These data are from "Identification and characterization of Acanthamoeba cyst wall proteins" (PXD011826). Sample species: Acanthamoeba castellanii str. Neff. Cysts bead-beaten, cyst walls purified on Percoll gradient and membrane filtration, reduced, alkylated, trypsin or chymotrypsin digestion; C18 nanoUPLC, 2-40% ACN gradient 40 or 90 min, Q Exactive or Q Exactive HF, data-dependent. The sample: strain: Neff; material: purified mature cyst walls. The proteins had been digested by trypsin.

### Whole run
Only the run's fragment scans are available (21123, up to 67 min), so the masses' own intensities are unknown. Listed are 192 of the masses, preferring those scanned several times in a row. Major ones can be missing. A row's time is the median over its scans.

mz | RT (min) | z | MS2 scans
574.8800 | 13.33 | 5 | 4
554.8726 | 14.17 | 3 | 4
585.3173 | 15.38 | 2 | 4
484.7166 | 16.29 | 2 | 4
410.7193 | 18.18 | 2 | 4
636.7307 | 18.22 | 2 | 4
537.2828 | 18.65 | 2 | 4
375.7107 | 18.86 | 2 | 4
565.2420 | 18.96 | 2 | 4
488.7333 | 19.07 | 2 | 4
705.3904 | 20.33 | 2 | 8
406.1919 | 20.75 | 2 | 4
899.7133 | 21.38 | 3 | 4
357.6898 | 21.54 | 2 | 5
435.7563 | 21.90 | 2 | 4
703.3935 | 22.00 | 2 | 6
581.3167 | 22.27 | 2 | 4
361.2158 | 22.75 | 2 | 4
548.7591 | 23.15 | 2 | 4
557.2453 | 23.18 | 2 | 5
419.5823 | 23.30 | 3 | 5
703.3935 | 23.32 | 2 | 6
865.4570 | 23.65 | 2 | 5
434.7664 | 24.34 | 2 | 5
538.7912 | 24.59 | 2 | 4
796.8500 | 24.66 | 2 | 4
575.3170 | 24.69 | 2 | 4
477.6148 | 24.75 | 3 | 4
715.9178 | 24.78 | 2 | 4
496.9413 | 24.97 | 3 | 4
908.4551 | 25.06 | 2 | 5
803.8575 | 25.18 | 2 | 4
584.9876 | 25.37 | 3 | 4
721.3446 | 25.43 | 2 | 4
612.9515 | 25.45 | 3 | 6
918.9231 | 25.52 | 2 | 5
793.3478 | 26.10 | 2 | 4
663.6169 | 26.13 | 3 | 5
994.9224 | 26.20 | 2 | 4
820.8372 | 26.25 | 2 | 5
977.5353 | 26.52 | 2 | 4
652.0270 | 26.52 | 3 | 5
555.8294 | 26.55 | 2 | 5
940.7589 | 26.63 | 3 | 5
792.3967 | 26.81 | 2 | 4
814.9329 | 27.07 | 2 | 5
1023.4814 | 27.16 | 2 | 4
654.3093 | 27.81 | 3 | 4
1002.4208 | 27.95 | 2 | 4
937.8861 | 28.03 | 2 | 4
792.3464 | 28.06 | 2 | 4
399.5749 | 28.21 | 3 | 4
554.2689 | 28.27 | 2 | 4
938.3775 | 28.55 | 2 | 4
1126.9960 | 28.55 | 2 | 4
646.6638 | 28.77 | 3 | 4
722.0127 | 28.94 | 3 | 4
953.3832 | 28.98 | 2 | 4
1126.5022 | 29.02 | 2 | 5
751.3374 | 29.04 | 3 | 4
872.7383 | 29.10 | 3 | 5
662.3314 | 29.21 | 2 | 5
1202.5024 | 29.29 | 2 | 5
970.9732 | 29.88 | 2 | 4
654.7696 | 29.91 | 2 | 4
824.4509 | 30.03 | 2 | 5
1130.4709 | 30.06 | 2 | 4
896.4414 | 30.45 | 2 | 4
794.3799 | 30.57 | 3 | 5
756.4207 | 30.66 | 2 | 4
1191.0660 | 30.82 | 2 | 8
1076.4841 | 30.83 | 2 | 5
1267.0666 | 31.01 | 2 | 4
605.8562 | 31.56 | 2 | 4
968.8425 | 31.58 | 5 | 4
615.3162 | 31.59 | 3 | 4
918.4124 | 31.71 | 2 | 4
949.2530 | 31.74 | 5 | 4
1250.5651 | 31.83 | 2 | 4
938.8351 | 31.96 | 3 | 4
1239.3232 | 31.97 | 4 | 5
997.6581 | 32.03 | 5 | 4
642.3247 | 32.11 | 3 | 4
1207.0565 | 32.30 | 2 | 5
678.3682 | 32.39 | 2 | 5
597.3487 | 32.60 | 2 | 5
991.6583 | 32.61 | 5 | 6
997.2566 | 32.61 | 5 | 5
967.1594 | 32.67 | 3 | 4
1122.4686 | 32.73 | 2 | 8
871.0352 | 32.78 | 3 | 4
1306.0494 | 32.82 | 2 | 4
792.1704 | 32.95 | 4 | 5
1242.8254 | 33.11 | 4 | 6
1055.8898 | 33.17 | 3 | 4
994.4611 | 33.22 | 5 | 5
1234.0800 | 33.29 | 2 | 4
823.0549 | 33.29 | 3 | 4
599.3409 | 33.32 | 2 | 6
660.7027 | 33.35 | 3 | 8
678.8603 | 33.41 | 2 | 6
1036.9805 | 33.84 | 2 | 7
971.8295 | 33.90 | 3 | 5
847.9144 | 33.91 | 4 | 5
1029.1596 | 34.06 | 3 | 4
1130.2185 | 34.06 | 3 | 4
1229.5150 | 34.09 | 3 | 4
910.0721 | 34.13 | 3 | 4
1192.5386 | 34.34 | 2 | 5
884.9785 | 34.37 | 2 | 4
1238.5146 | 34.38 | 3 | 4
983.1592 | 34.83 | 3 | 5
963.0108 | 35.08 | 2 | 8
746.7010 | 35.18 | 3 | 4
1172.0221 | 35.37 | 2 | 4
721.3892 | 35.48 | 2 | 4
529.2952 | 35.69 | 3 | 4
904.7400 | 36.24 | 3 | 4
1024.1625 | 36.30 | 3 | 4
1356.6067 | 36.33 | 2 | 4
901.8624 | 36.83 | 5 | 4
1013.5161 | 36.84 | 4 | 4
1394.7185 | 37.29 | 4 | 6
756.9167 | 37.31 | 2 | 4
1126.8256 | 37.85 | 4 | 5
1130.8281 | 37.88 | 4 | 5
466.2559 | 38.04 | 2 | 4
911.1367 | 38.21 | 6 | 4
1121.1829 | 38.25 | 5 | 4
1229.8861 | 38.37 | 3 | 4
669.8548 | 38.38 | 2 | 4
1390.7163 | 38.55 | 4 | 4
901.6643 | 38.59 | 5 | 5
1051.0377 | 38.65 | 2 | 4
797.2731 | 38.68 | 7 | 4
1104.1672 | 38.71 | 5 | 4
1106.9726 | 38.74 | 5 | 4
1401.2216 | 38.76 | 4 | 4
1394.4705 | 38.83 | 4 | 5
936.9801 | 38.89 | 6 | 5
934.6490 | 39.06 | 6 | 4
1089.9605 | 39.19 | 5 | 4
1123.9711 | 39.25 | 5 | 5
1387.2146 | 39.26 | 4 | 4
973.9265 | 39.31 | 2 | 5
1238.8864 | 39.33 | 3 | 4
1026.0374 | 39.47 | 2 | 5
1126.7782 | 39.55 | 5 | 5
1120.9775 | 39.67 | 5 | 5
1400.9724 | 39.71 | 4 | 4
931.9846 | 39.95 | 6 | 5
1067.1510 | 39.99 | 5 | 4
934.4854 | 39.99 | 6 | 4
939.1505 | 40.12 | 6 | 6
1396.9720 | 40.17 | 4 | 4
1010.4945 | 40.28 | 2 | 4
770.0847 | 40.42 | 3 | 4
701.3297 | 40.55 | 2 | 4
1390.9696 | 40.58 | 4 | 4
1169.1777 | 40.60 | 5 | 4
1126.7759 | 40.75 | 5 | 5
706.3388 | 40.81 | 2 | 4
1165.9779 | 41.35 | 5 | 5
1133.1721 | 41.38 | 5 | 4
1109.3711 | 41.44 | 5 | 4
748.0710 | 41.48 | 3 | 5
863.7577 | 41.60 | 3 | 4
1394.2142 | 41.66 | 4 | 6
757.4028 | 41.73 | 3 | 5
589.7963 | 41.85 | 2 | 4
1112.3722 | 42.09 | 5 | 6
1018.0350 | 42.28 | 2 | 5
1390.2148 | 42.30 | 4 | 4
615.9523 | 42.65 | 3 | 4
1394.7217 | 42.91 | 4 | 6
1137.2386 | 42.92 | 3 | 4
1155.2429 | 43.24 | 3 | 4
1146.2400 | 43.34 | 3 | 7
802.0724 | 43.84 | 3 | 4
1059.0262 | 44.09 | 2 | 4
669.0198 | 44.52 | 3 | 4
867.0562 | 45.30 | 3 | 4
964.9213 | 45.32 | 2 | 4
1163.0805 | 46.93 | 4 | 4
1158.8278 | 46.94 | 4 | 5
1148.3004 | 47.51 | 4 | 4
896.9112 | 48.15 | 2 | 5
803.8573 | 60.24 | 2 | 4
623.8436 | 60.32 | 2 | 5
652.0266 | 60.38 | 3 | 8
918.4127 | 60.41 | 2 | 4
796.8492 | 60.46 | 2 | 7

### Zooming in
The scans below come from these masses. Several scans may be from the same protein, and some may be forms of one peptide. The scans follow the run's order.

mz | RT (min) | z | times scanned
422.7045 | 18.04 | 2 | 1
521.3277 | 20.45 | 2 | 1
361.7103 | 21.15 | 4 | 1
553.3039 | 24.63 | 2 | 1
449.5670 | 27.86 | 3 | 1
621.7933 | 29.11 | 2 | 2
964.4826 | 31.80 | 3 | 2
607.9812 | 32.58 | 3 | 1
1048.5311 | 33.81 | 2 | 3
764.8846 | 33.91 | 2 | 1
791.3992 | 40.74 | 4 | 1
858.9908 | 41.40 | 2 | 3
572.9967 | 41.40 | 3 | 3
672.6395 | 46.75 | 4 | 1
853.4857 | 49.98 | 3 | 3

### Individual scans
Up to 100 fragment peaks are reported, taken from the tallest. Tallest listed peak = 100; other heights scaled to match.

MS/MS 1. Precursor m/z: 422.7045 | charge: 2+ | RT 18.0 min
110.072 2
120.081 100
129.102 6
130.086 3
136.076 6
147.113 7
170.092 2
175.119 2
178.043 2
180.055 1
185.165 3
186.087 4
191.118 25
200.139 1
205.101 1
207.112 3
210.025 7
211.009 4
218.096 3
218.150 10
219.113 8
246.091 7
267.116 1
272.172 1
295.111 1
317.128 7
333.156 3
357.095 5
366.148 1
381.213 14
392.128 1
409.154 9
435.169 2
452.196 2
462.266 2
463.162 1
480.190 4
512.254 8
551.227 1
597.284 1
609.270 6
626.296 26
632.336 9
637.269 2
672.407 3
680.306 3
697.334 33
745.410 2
Interpreted peaks: y1 +K (147.113) | y2 +A (218.150) | y3 +Y (381.213) | y4 +M (512.254) | y5 +N (626.296) | y6 +A (697.334) | b2 +FA (219.113) | b3 +N (333.156) | y1-H2O (129.102) | y1-NH3 (130.086) | y2-H2O (200.139) | y5-NH3 (609.270) | y6-NH3 (680.306) | a2 (191.118) | internal-AN (186.087) | internal-NM-CO (218.096) | internal-NM (246.091) | internal-MY-CO (267.116) | internal-MY (295.111) | internal-ANM (317.128) | internal-MYA (366.148) | internal-NMY (409.154) | internal-ANMY (480.190) | immonium F (120.081) | immonium Y (136.076)
Top hit: FANMYAK, probability 0.99

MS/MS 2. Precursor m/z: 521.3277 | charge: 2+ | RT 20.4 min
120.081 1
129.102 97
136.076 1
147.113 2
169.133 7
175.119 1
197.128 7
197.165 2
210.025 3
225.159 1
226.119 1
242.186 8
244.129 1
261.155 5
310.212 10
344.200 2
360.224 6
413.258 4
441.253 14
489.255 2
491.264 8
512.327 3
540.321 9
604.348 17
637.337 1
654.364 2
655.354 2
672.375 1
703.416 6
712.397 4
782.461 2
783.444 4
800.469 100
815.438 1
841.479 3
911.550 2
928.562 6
Interpreted peaks: y1 +K (147.113) | y2 +N (261.155) | y3 +V (360.224) | y4 +M (491.264) | y5 +L (604.348) | y6 +V (703.416) | y7 +P (800.469) | y8 +K (928.562) | b2 +IK (242.186) | y1-H2O (129.102) | y2-NH3 (244.129) | y7-NH3 (783.444) | b2-NH3 (225.159) | precursor-H2O++ (512.327) | internal-PV-CO (169.133) | internal-PV (197.128) | internal-PVL (310.212) | internal-VLM (344.200) | internal-PVLM (441.253) | internal-PVLMV (540.321) | internal-PVLMVN (654.364)
Top hit: IKPVLMVNK, probability 0.99

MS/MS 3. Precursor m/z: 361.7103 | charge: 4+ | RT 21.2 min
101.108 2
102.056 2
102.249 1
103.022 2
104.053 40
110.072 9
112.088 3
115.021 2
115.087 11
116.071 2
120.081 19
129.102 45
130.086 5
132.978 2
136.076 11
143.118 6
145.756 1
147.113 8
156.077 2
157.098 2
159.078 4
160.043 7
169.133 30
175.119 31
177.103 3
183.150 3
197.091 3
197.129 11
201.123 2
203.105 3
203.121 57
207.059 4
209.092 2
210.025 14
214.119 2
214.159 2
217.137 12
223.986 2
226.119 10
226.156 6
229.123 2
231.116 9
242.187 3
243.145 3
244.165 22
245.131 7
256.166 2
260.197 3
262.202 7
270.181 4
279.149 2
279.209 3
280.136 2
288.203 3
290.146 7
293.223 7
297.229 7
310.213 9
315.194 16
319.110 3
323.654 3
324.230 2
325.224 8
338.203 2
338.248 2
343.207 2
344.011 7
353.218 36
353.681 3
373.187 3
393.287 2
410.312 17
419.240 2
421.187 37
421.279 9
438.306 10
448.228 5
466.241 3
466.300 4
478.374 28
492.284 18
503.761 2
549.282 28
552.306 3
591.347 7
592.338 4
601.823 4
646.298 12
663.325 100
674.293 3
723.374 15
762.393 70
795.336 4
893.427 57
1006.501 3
Relative to scan 2, this peptide measures about 402.17 Da heavier. The peaks in common include scan 2's b2. Shifted by that mass: scan 2's y1 to 549.282 (y4 here), y2 to 663.325 (y5 here), y3 to 762.393 (y6 here), y4 to 893.427 (y7 here).
Interpreted peaks: y1 +R (175.119) | y2 +D (290.146) | y3 +M (421.187) | y4 +K (549.282) | y5 +N (663.325) | y6 +V (762.393) | y7 +M (893.427) | y8++ +L (503.761) | y10++ +PV (601.823) | b2 +IK (242.187) | b4 +PV (438.306) | y5-NH3 (646.298) | y5-NH3++ (323.654) | y6-NH3++ (373.187) | b4-NH3 (421.279) | a4 (410.312) | internal-PV-CO (169.133) | internal-PV (197.129) | internal-MV-CO (203.121) | internal-VN (214.119) | internal-LM-CO (217.137) | internal-KP (226.156) | internal-MV (231.116) | internal-NK (243.145) | internal-LM (245.131) | internal-PVL (310.213) | internal-KPV (325.224) | immonium K (101.108) | immonium M (104.053) | immonium R-NH3 (112.088)
Top hit: IKPVLMVNKMDR, probability 0.99

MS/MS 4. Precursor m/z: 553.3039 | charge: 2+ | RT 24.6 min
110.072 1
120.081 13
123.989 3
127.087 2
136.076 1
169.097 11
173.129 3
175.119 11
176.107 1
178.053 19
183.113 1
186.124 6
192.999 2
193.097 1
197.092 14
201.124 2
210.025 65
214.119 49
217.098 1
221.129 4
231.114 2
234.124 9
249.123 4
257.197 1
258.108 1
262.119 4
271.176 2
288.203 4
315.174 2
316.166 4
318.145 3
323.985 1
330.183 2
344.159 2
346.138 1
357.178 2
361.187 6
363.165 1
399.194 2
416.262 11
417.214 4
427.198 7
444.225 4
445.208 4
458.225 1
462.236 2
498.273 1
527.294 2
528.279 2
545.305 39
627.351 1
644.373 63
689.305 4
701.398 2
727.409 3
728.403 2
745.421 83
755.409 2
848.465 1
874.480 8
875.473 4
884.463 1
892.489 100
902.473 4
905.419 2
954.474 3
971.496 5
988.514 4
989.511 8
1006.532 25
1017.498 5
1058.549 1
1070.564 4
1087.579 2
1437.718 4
Interpreted peaks: y1 +R (175.119) | y2 +I (288.203) | y3 +Q (416.262) | y4 +E (545.305) | y5 +V (644.373) | y6 +T (745.421) | y7 +F (892.489) | y8 +N (1006.532) | b2 +VN (214.119) | b3 +F (361.187) | b4 +T (462.236) | y2-NH3 (271.176) | y4-H2O (527.294) | y4-NH3 (528.279) | y5-NH3 (627.351) | y6-H2O (727.409) | y7-H2O (874.480) | y8-H2O (988.514) | y8-NH3 (989.511) | b2-NH3 (197.092) | b3-NH3 (344.159) | b4-H2O (444.225) | b4-NH3 (445.208) | a2 (186.124) | internal-TV-CO (173.129) | internal-TV-H2O (183.113) | internal-TV (201.124) | internal-FT-CO (221.129) | internal-FT-H2O (231.114) | internal-NF-CO (234.124) | internal-FT (249.123) | internal-EQ (258.108) | internal-NF (262.119) | internal-VEQ (357.178) | internal-NFT (363.165) | internal-TVEQ (458.225) | immonium F (120.081)
Top hit: VNFTVEQIR, probability 0.99

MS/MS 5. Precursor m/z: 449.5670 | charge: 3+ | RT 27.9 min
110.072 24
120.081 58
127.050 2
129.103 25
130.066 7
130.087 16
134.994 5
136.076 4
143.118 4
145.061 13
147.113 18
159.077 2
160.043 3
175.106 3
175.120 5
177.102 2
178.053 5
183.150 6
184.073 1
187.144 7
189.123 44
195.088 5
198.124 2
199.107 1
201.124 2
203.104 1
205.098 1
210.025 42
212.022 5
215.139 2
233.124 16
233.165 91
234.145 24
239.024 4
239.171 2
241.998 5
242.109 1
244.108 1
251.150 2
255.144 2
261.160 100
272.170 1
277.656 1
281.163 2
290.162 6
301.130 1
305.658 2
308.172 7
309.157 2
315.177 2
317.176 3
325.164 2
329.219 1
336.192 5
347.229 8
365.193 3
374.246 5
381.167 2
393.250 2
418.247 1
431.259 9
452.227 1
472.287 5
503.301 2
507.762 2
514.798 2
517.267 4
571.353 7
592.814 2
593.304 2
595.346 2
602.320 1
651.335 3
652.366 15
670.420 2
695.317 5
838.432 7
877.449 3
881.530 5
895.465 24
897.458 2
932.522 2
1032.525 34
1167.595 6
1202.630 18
Interpreted peaks: y1 +K (147.113) | y2 +S (234.145) | y3 +L (347.229) | y5 +FT (595.346) | y6 +G (652.366) | y8 +GW (895.465) | y9 +H (1032.525) | y11 +GL (1202.630) | b2 +GS (145.061) | b5 +GLH (452.227) | b7 +GW (695.317) | y1-H2O (129.103) | y1-NH3 (130.087) | y3-H2O (329.219) | y8-H2O (877.449) | y9-H2O++ (507.762) | y11-H2O++ (592.814) | y11-NH3++ (593.304) | b2-H2O (127.050) | b3-H2O (184.073) | internal-GWG (301.130) | internal-GLH (308.172) | internal-GLHG (365.193) | internal-HGW (381.167) | immonium H (110.072) | immonium F (120.081)
Top hit: GSGLHGWGFTLSK, probability 0.99

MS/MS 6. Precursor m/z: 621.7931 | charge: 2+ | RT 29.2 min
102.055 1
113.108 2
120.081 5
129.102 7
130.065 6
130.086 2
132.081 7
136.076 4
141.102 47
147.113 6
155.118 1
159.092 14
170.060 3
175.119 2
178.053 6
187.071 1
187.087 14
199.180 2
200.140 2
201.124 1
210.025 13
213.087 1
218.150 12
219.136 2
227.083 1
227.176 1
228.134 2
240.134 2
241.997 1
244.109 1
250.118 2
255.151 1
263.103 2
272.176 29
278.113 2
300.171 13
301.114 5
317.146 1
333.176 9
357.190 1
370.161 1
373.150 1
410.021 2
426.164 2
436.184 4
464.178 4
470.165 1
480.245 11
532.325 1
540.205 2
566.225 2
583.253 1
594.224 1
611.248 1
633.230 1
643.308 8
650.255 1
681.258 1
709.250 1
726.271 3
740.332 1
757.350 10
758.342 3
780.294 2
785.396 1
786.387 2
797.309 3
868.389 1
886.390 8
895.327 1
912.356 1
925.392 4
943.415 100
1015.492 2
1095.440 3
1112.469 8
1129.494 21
Interpreted peaks: y1 +K (147.113) | y2 +A (218.150) | y3 +D (333.176) | y4 +F (480.245) | y5 +Y (643.308) | y6 +N (757.350) | y7 +E (886.390) | y8 +G (943.415) | y9 +W (1129.494) | b2 +LW (300.171) | b3 +G (357.190) | y1-H2O (129.102) | y1-NH3 (130.086) | y2-H2O (200.140) | y2-NH3 (201.124) | y6-NH3 (740.332) | y7-H2O (868.389) | y9-NH3 (1112.469) | b5-NH3 (583.253) | a2 (272.176) | internal-GE (187.071) | internal-WG (244.109) | internal-NY-CO (250.118) | internal-FD (263.103) | internal-NY (278.113) | internal-GEN (301.114) | internal-WGE (373.150) | internal-YFD (426.164) | internal-GENY (464.178) | internal-NYFD (540.205) | immonium E (102.055) | immonium F (120.081) | immonium Y (136.076) | immonium W (159.092)
Top hit: LWGENYFDAK, probability 0.99

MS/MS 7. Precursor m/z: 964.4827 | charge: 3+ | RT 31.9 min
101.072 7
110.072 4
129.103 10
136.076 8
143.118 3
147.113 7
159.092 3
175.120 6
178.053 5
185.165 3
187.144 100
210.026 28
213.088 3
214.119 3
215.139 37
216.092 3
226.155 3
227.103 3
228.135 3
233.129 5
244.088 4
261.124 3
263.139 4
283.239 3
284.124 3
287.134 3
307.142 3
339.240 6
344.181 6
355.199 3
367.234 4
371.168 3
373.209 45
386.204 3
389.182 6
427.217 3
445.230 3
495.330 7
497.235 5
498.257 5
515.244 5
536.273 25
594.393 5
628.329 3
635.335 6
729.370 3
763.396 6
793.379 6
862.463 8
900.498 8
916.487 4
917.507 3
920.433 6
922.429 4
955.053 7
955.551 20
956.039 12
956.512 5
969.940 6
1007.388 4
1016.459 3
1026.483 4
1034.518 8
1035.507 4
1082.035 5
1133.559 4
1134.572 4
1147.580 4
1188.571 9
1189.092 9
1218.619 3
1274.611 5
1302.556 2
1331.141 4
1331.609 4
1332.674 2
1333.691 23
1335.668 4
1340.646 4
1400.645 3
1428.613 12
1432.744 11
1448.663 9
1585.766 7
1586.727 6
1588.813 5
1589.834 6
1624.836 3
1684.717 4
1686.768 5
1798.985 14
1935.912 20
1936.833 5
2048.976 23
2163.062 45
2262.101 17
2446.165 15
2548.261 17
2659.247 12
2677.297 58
Interpreted peaks: y1 +K (147.113) | y3 +PE (373.209) | y4 +Y (536.273) | y5 +V (635.335) | y6 +Q (763.396) | y7 +V (862.463) | y9 +GD (1034.518) | y10 +L (1147.580) | y11 +A (1218.619) | y13 +DD (1448.663) | y14 +H (1585.766) | y14++ (793.379) | y19 (2163.062) | y19++ (1082.035) | y20 +V (2262.101) | y21++ +N (1188.571) | y23 +TA (2548.261) | y23++ (1274.611) | y24 +E (2677.297) | b2 +TI (215.139) | b3 +E (344.181) | b4 +T (445.230) | b7 +ANV (729.370) | b9 +II (955.551) | y1-H2O (129.103) | y3-H2O (355.199) | y24-H2O (2659.247) | b4-H2O (427.217) | b5-H2O (498.257) | a2 (187.144) | internal-NV (214.119) | internal-PE (227.103) | internal-VQ (228.135) | internal-YP-CO (233.129) | internal-YP (261.124) | internal-VY (263.139) | internal-TAN (287.134) | internal-TANV (386.204) | immonium Q (101.072) | immonium H (110.072) | immonium Y (136.076)
Top hit: TIETANVIISTYHDDALGDVQVYPEK, probability 0.99

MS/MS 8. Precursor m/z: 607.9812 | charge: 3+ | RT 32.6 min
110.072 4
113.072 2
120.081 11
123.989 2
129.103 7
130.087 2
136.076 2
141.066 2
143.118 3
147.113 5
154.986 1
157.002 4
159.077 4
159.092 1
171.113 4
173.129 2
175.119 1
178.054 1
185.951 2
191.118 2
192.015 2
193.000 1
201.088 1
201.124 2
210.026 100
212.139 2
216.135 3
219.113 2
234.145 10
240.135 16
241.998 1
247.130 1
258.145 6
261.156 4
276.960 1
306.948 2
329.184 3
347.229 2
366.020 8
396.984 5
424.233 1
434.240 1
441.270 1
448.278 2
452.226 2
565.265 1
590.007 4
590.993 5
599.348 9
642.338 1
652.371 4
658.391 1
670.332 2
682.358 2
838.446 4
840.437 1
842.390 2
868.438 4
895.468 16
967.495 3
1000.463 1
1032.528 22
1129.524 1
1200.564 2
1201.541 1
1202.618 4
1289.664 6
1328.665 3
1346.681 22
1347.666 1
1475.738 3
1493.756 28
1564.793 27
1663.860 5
Compared with scan 5, the neutral mass is about 475.24 Da heavier. Recurring here: scan 5's y1, y2, y3, y6, y8 and y9.
Interpreted peaks: y1 +K (147.113) | y2 +S (234.145) | y3 +L (347.229) | y4 +T (448.278) | y6 +GF (652.371) | y7 +W (838.446) | y8 +G (895.468) | y9 +H (1032.528) | y12 +SGL (1289.664) | y13 +G (1346.681) | y14 +F (1493.756) | y15 +A (1564.793) | y16 +V (1663.860) | b2 +GT (159.077) | b3 +V (258.145) | b4 +A (329.184) | y1-H2O (129.103) | y1-NH3 (130.087) | y2-H2O (216.135) | y13-H2O (1328.665) | y14-H2O (1475.738) | b2-H2O (141.066) | b3-H2O (240.135) | internal-VA-CO (143.118) | internal-VA (171.113) | internal-TV-CO (173.129) | internal-AF-CO (191.118) | internal-TV (201.124) | internal-AF (219.113) | immonium H (110.072) | immonium F (120.081) | immonium W (159.092)
Top hit: GTVAFGSGLHGWGFTLSK, probability 0.99

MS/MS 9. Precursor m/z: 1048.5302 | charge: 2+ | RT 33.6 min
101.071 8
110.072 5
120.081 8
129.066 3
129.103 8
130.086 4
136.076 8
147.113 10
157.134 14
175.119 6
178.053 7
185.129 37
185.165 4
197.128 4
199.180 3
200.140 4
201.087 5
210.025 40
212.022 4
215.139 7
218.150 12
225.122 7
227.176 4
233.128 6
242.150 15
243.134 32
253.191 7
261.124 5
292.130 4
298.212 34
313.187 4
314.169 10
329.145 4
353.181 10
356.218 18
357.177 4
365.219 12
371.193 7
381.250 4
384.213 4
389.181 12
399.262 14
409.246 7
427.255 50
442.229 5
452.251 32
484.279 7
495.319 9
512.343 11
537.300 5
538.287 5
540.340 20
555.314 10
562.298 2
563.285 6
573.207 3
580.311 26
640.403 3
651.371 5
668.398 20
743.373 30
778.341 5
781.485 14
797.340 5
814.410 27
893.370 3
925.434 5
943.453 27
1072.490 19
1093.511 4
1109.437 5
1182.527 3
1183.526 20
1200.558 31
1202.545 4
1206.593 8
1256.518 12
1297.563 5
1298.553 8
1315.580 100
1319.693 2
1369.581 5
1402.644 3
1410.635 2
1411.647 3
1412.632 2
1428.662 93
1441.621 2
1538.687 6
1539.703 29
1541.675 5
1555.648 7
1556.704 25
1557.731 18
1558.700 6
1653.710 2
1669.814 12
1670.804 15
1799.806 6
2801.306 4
Interpreted peaks: y1 +K (147.113) | y2 +A (218.150) | y3 +F (365.219) | y4 +S (452.251) | y5 +Q (580.311) | y6 +Y (743.373) | y7 +A (814.410) | y8 +E (943.453) | y9 +E (1072.490) | y10 +Q (1200.558) | y11 +D (1315.580) | y12 +L (1428.662) | y14 +LQ (1669.814) | b2 +AL (185.129) | b3 +L (298.212) | b4 +E (427.255) | b5 +L (540.340) | b6 +Q (668.398) | b7 +L (781.485) | y1-H2O (129.103) | y1-NH3 (130.086) | y2-H2O (200.140) | y5-H2O (562.298) | y5-NH3 (563.285) | y8-H2O (925.434) | y10-NH3 (1183.526) | y11-H2O (1297.563) | y11-NH3 (1298.553) | y12-NH3 (1411.647) | y13-NH3 (1539.703) | b4-H2O (409.246) | b6-NH3 (651.371) | a2 (157.134) | a4 (399.262) | a5 (512.343) | a6 (640.403) | internal-LL-CO (199.180) | internal-EA (201.087) | internal-LE-CO (215.139) | internal-LE-H2O (225.122) | internal-LL (227.176) | internal-LQ (242.150) | internal-LE (243.134) | internal-YQ (292.130) | internal-ELQ-H2O (353.181) | internal-LLE (356.218) | internal-QLD (357.177) | internal-ELQ (371.193) | internal-LELQ (484.279) | immonium Q (101.071) | immonium F (120.081) | immonium Y (136.076) | y14 13C (1670.804)
Top hit: ALLELQLDQEEAYQSFAK, probability 0.99

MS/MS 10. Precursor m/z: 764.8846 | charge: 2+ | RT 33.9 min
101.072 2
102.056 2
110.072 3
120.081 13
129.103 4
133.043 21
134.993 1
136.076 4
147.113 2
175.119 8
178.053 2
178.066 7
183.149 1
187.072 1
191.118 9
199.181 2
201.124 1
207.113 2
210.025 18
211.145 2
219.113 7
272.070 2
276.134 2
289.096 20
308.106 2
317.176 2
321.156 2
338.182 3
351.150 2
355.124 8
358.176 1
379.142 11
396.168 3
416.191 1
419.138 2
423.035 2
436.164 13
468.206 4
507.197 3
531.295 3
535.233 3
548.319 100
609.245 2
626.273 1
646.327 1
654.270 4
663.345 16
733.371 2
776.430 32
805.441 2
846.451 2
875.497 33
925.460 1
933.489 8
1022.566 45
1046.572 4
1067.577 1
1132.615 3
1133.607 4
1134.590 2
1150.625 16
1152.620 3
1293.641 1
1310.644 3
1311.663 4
Interpreted peaks: y1 +R (175.119) | y2 +Y (338.182) | y4 +PI (548.319) | y5 +D (663.345) | y6 +L (776.430) | y7 +V (875.497) | y8 +F (1022.566) | y9 +Q (1150.625) | y10 +C[Carbamidomethyl] (1310.644) | b2 +AF (219.113) | b3 +C[Carbamidomethyl] (379.142) | b4 +Q (507.197) | b5 +F (654.270) | y2-NH3 (321.156) | y4-NH3 (531.295) | y9-H2O (1132.615) | y9-NH3 (1133.607) | a2 (191.118) | a3 (351.150) | a5 (626.273) | internal-PI-CO (183.149) | internal-PI (211.145) | internal-QF (276.134) | internal-C[Carbamidomethyl]Q (289.096) | internal-FC[Carbamidomethyl] (308.106) | internal-FC[Carbamidomethyl]Q (436.164) | internal-C[Carbamidomethyl]QFV (535.233) | immonium Q (101.072) | immonium F (120.081) | immonium C(cam) (133.043) | immonium Y (136.076)
Top hit: AFC[Carbamidomethyl]QFVLDPIYR, probability 0.99

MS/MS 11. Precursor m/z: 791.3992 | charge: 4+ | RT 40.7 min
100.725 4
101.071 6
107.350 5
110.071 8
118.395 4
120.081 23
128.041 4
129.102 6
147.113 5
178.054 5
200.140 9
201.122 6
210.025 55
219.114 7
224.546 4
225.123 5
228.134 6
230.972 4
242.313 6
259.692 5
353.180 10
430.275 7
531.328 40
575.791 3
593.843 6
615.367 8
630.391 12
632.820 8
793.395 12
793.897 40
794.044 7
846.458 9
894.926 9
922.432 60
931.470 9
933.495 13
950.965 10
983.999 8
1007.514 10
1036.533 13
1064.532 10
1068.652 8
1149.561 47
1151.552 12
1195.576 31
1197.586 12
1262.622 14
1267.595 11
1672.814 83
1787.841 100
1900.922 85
Interpreted peaks: y4 (430.275) | y5 +T (531.328) | y6 +V (630.391) | y8 +SE (846.458) | y9 +S (933.495) | y11 +DF (1195.576) | y15++ (793.395) | y16 +S (1672.814) | y17 +D (1787.841) | y18 +I (1900.922) | y18++ (950.965) | y19++ +L (1007.514) | y20++ +N (1064.532) | b2 +FA (219.114) | b8 (922.432) | b10 +IN (1149.561) | internal-IN-CO (200.140) | internal-VT (201.122) | internal-IN (228.134) | immonium H (110.071) | immonium F (120.081)
Top hit: FADGRDFLINLIDSPGHVDFSSEVTAALR, probability 0.99

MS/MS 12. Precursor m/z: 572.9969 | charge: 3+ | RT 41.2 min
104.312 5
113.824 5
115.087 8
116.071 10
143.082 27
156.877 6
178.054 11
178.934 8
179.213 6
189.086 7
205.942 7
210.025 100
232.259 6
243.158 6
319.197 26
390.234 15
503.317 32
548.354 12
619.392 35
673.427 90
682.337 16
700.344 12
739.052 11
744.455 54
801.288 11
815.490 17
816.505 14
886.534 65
Interpreted peaks: y3 +TAK (319.197) | y4 +A (390.234) | y5 +I (503.317) | y7 +GI (673.427) | y8 +A (744.455) | y9 +A (815.490) | y10 +A (886.534) | b2 +ST (189.086) | y5-H2O++ (243.158) | b7-H2O (700.344) | internal-AA-CO (115.087) | internal-AA (143.082)
Top hit: STLTDSLIAAAGIIATAK, probability 0.90

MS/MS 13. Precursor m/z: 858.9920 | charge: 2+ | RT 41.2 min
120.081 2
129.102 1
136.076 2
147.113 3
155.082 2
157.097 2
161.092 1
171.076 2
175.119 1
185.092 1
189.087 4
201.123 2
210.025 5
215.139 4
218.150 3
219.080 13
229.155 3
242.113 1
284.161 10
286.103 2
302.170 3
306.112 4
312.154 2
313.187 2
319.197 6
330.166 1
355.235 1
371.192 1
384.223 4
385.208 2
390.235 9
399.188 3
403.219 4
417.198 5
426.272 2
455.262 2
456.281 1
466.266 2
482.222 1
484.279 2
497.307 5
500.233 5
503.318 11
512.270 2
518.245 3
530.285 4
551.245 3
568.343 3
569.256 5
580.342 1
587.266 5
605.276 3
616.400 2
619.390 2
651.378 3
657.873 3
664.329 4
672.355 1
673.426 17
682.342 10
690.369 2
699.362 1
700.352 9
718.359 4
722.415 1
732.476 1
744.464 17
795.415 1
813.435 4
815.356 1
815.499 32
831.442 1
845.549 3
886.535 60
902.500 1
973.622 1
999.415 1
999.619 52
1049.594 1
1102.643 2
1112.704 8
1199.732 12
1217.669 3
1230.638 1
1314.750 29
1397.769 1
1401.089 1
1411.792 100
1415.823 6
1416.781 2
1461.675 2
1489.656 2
The same neutral mass as scan 12, at another charge and at about the same time. Recurring here: scan 12's b2, y3, y4, y5, y7, y8, y9 and y10.
Interpreted peaks: y1 +K (147.113) | y2 +A (218.150) | y3 +T (319.197) | y4 +A (390.235) | y5 +I (503.318) | y6 +I (616.400) | y7 +G (673.426) | y8 +A (744.464) | y9 +A (815.499) | y10 +A (886.535) | y11 +I (999.619) | y12 +L (1112.704) | y13 +S (1199.732) | y14 +D (1314.750) | y15 +T (1415.823) | b2 +ST (189.087) | b3 +L (302.170) | b4 +T (403.219) | b5 +D (518.245) | b6 +S (605.276) | b7 +L (718.359) | b8 +I (831.442) | y1-H2O (129.102) | y2-NH3 (201.123) | b2-H2O (171.076) | b3-H2O (284.161) | b4-H2O (385.208) | b5-H2O (500.233) | b6-H2O (587.266) | b7-H2O (700.352) | b8-H2O (813.435) | a2 (161.092) | a7 (690.369) | internal-TL (215.139) | internal-LTD-H2O (312.154) | internal-AAGI (313.187) | internal-LTD (330.166) | internal-AGII (355.235) | internal-LTDS (417.198)
Top hit: STLTDSLIAAAGIIATAK, probability 0.99
Likely co-fragmented peptide: M[Oxidation]ASPPDEGALIAFLLR, charge 2, m/z 858.96; its peaks: y1 (175.119) | b2 (219.080) | b3 (306.112) | y5 (619.390) | y6 (732.476) | y9 (973.622) | y13 (1411.792)

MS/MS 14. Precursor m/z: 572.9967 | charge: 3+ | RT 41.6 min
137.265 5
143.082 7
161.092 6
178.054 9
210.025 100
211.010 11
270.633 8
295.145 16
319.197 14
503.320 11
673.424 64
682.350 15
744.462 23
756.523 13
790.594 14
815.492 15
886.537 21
Same precursor as scan 12 and at about the same time. The peaks in common include scan 12's y3, y5, y7, y8, y9 and y10.
Interpreted peaks: y3 +TAK (319.197) | y5 +IA (503.320) | y7 +GI (673.424) | y8 +A (744.462) | y9 +A (815.492) | y10 +A (886.537) | a2 (161.092) | internal-AA (143.082)
Top hit: STLTDSLIAAAGIIATAK, probability 0.90

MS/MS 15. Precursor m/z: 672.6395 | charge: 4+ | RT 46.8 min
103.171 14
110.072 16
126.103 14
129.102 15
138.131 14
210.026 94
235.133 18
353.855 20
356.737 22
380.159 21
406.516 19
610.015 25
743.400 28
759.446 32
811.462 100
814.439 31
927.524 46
Interpreted peaks: y8 (811.462) | y14++ (759.446) | b7 (743.400) | b8 +A (814.439) | b9 +L (927.524) | y1-H2O (129.102) | immonium H (110.072)
Top hit: KFLPAADALLEMIVLHLPSPAIAQK via the M+1 peak, probability 0.60

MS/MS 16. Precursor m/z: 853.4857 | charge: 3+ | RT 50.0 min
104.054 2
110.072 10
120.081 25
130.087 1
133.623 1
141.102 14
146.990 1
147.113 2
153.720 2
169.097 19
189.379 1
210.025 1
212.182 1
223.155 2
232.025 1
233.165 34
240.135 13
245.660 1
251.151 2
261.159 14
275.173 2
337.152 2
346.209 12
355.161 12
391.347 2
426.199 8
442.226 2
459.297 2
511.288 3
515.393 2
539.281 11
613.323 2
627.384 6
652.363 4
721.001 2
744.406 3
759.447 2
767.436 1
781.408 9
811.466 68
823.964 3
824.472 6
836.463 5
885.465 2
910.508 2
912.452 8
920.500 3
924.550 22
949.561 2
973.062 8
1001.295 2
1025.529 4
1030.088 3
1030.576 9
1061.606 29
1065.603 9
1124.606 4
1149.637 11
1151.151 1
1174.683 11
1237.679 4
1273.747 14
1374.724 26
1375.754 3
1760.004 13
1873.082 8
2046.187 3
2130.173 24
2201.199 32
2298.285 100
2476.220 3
Interpreted peaks: y1 +K (147.113) | y2 +Q (275.173) | y3 +A (346.209) | y4 +I (459.297) | y6 +PA (627.384) | y8 +PS (811.466) | y9 +L (924.550) | y10 +H (1061.606) | y11 +L (1174.683) | y12 +V (1273.747) | y14++ +MI (759.447) | y15++ +E (823.964) | y16 +L (1760.004) | y17 +L (1873.082) | y19++ +DA (1030.088) | y20 +A (2130.173) | y20++ (1065.603) | y21 +A (2201.199) | y22 +P (2298.285) | y22++ (1149.637) | b2 +FL (261.159) | y1-NH3 (130.087) | a2 (233.165) | internal-PA-CO (141.102) | internal-PA (169.097) | internal-LH-CO (223.155) | internal-PAA (240.135) | internal-LH (251.151) | internal-PAAD (355.161) | internal-PAADA (426.199) | internal-PAADAL (539.281) | immonium M (104.054) | immonium H (110.072) | immonium F (120.081)
Top hit: FLPAADALLEMIVLHLPSPAIAQK, probability 0.99

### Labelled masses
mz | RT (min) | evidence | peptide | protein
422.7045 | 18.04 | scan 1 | FANMYAK | Eukaryotic translation elongation factor 2, putative (L8GT20)
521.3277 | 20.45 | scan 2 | IKPVLMVNK | Eukaryotic translation elongation factor 2, putative (L8GT20)
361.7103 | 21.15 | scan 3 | IKPVLMVNKMDR | Eukaryotic translation elongation factor 2, putative (L8GT20)
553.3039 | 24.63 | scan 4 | VNFTVEQIR | Eukaryotic translation elongation factor 2, putative (L8GT20)
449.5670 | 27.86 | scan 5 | GSGLHGWGFTLSK | Eukaryotic translation elongation factor 2, putative (L8GT20)
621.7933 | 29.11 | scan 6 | LWGENYFDAK | Eukaryotic translation elongation factor 2, putative (L8GT20)
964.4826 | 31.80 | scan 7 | TIETANVIISTYHDDALGDVQVYPEK | Eukaryotic translation elongation factor 2, putative (L8GT20)
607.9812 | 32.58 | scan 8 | GTVAFGSGLHGWGFTLSK | Eukaryotic translation elongation factor 2, putative (L8GT20)
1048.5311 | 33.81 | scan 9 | ALLELQLDQEEAYQSFAK | Eukaryotic translation elongation factor 2, putative (L8GT20)
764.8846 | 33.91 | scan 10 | AFC[Carbamidomethyl]QFVLDPIYR | Eukaryotic translation elongation factor 2, putative (L8GT20)
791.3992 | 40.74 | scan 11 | FADGRDFLINLIDSPGHVDFSSEVTAALR | Eukaryotic translation elongation factor 2, putative (L8GT20)
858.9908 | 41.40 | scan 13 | STLTDSLIAAAGIIATAK | Eukaryotic translation elongation factor 2, putative (L8GT20)
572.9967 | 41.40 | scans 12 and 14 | STLTDSLIAAAGIIATAK | Eukaryotic translation elongation factor 2, putative (L8GT20)
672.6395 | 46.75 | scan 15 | KFLPAADALLEMIVLHLPSPAIAQK via the M+1 peak (uncertain) | Eukaryotic translation elongation factor 2, putative (L8GT20), if the peptide is right
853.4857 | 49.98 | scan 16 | FLPAADALLEMIVLHLPSPAIAQK | Eukaryotic translation elongation factor 2, putative (L8GT20)

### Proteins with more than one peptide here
- Scans 1, 2, 3, 4, 5, 6, 7, 8, 9, 10, 11, 12, 13, 14 and 16: 13 peptides of Eukaryotic translation elongation factor 2, putative (ACA1_220140, L8GT20). These scans cover residues 2-10, 33-50, 90-118, 149-229, 242-251, 270-281 and 325-348 of its 839 residues. Scan 15 may belong here too.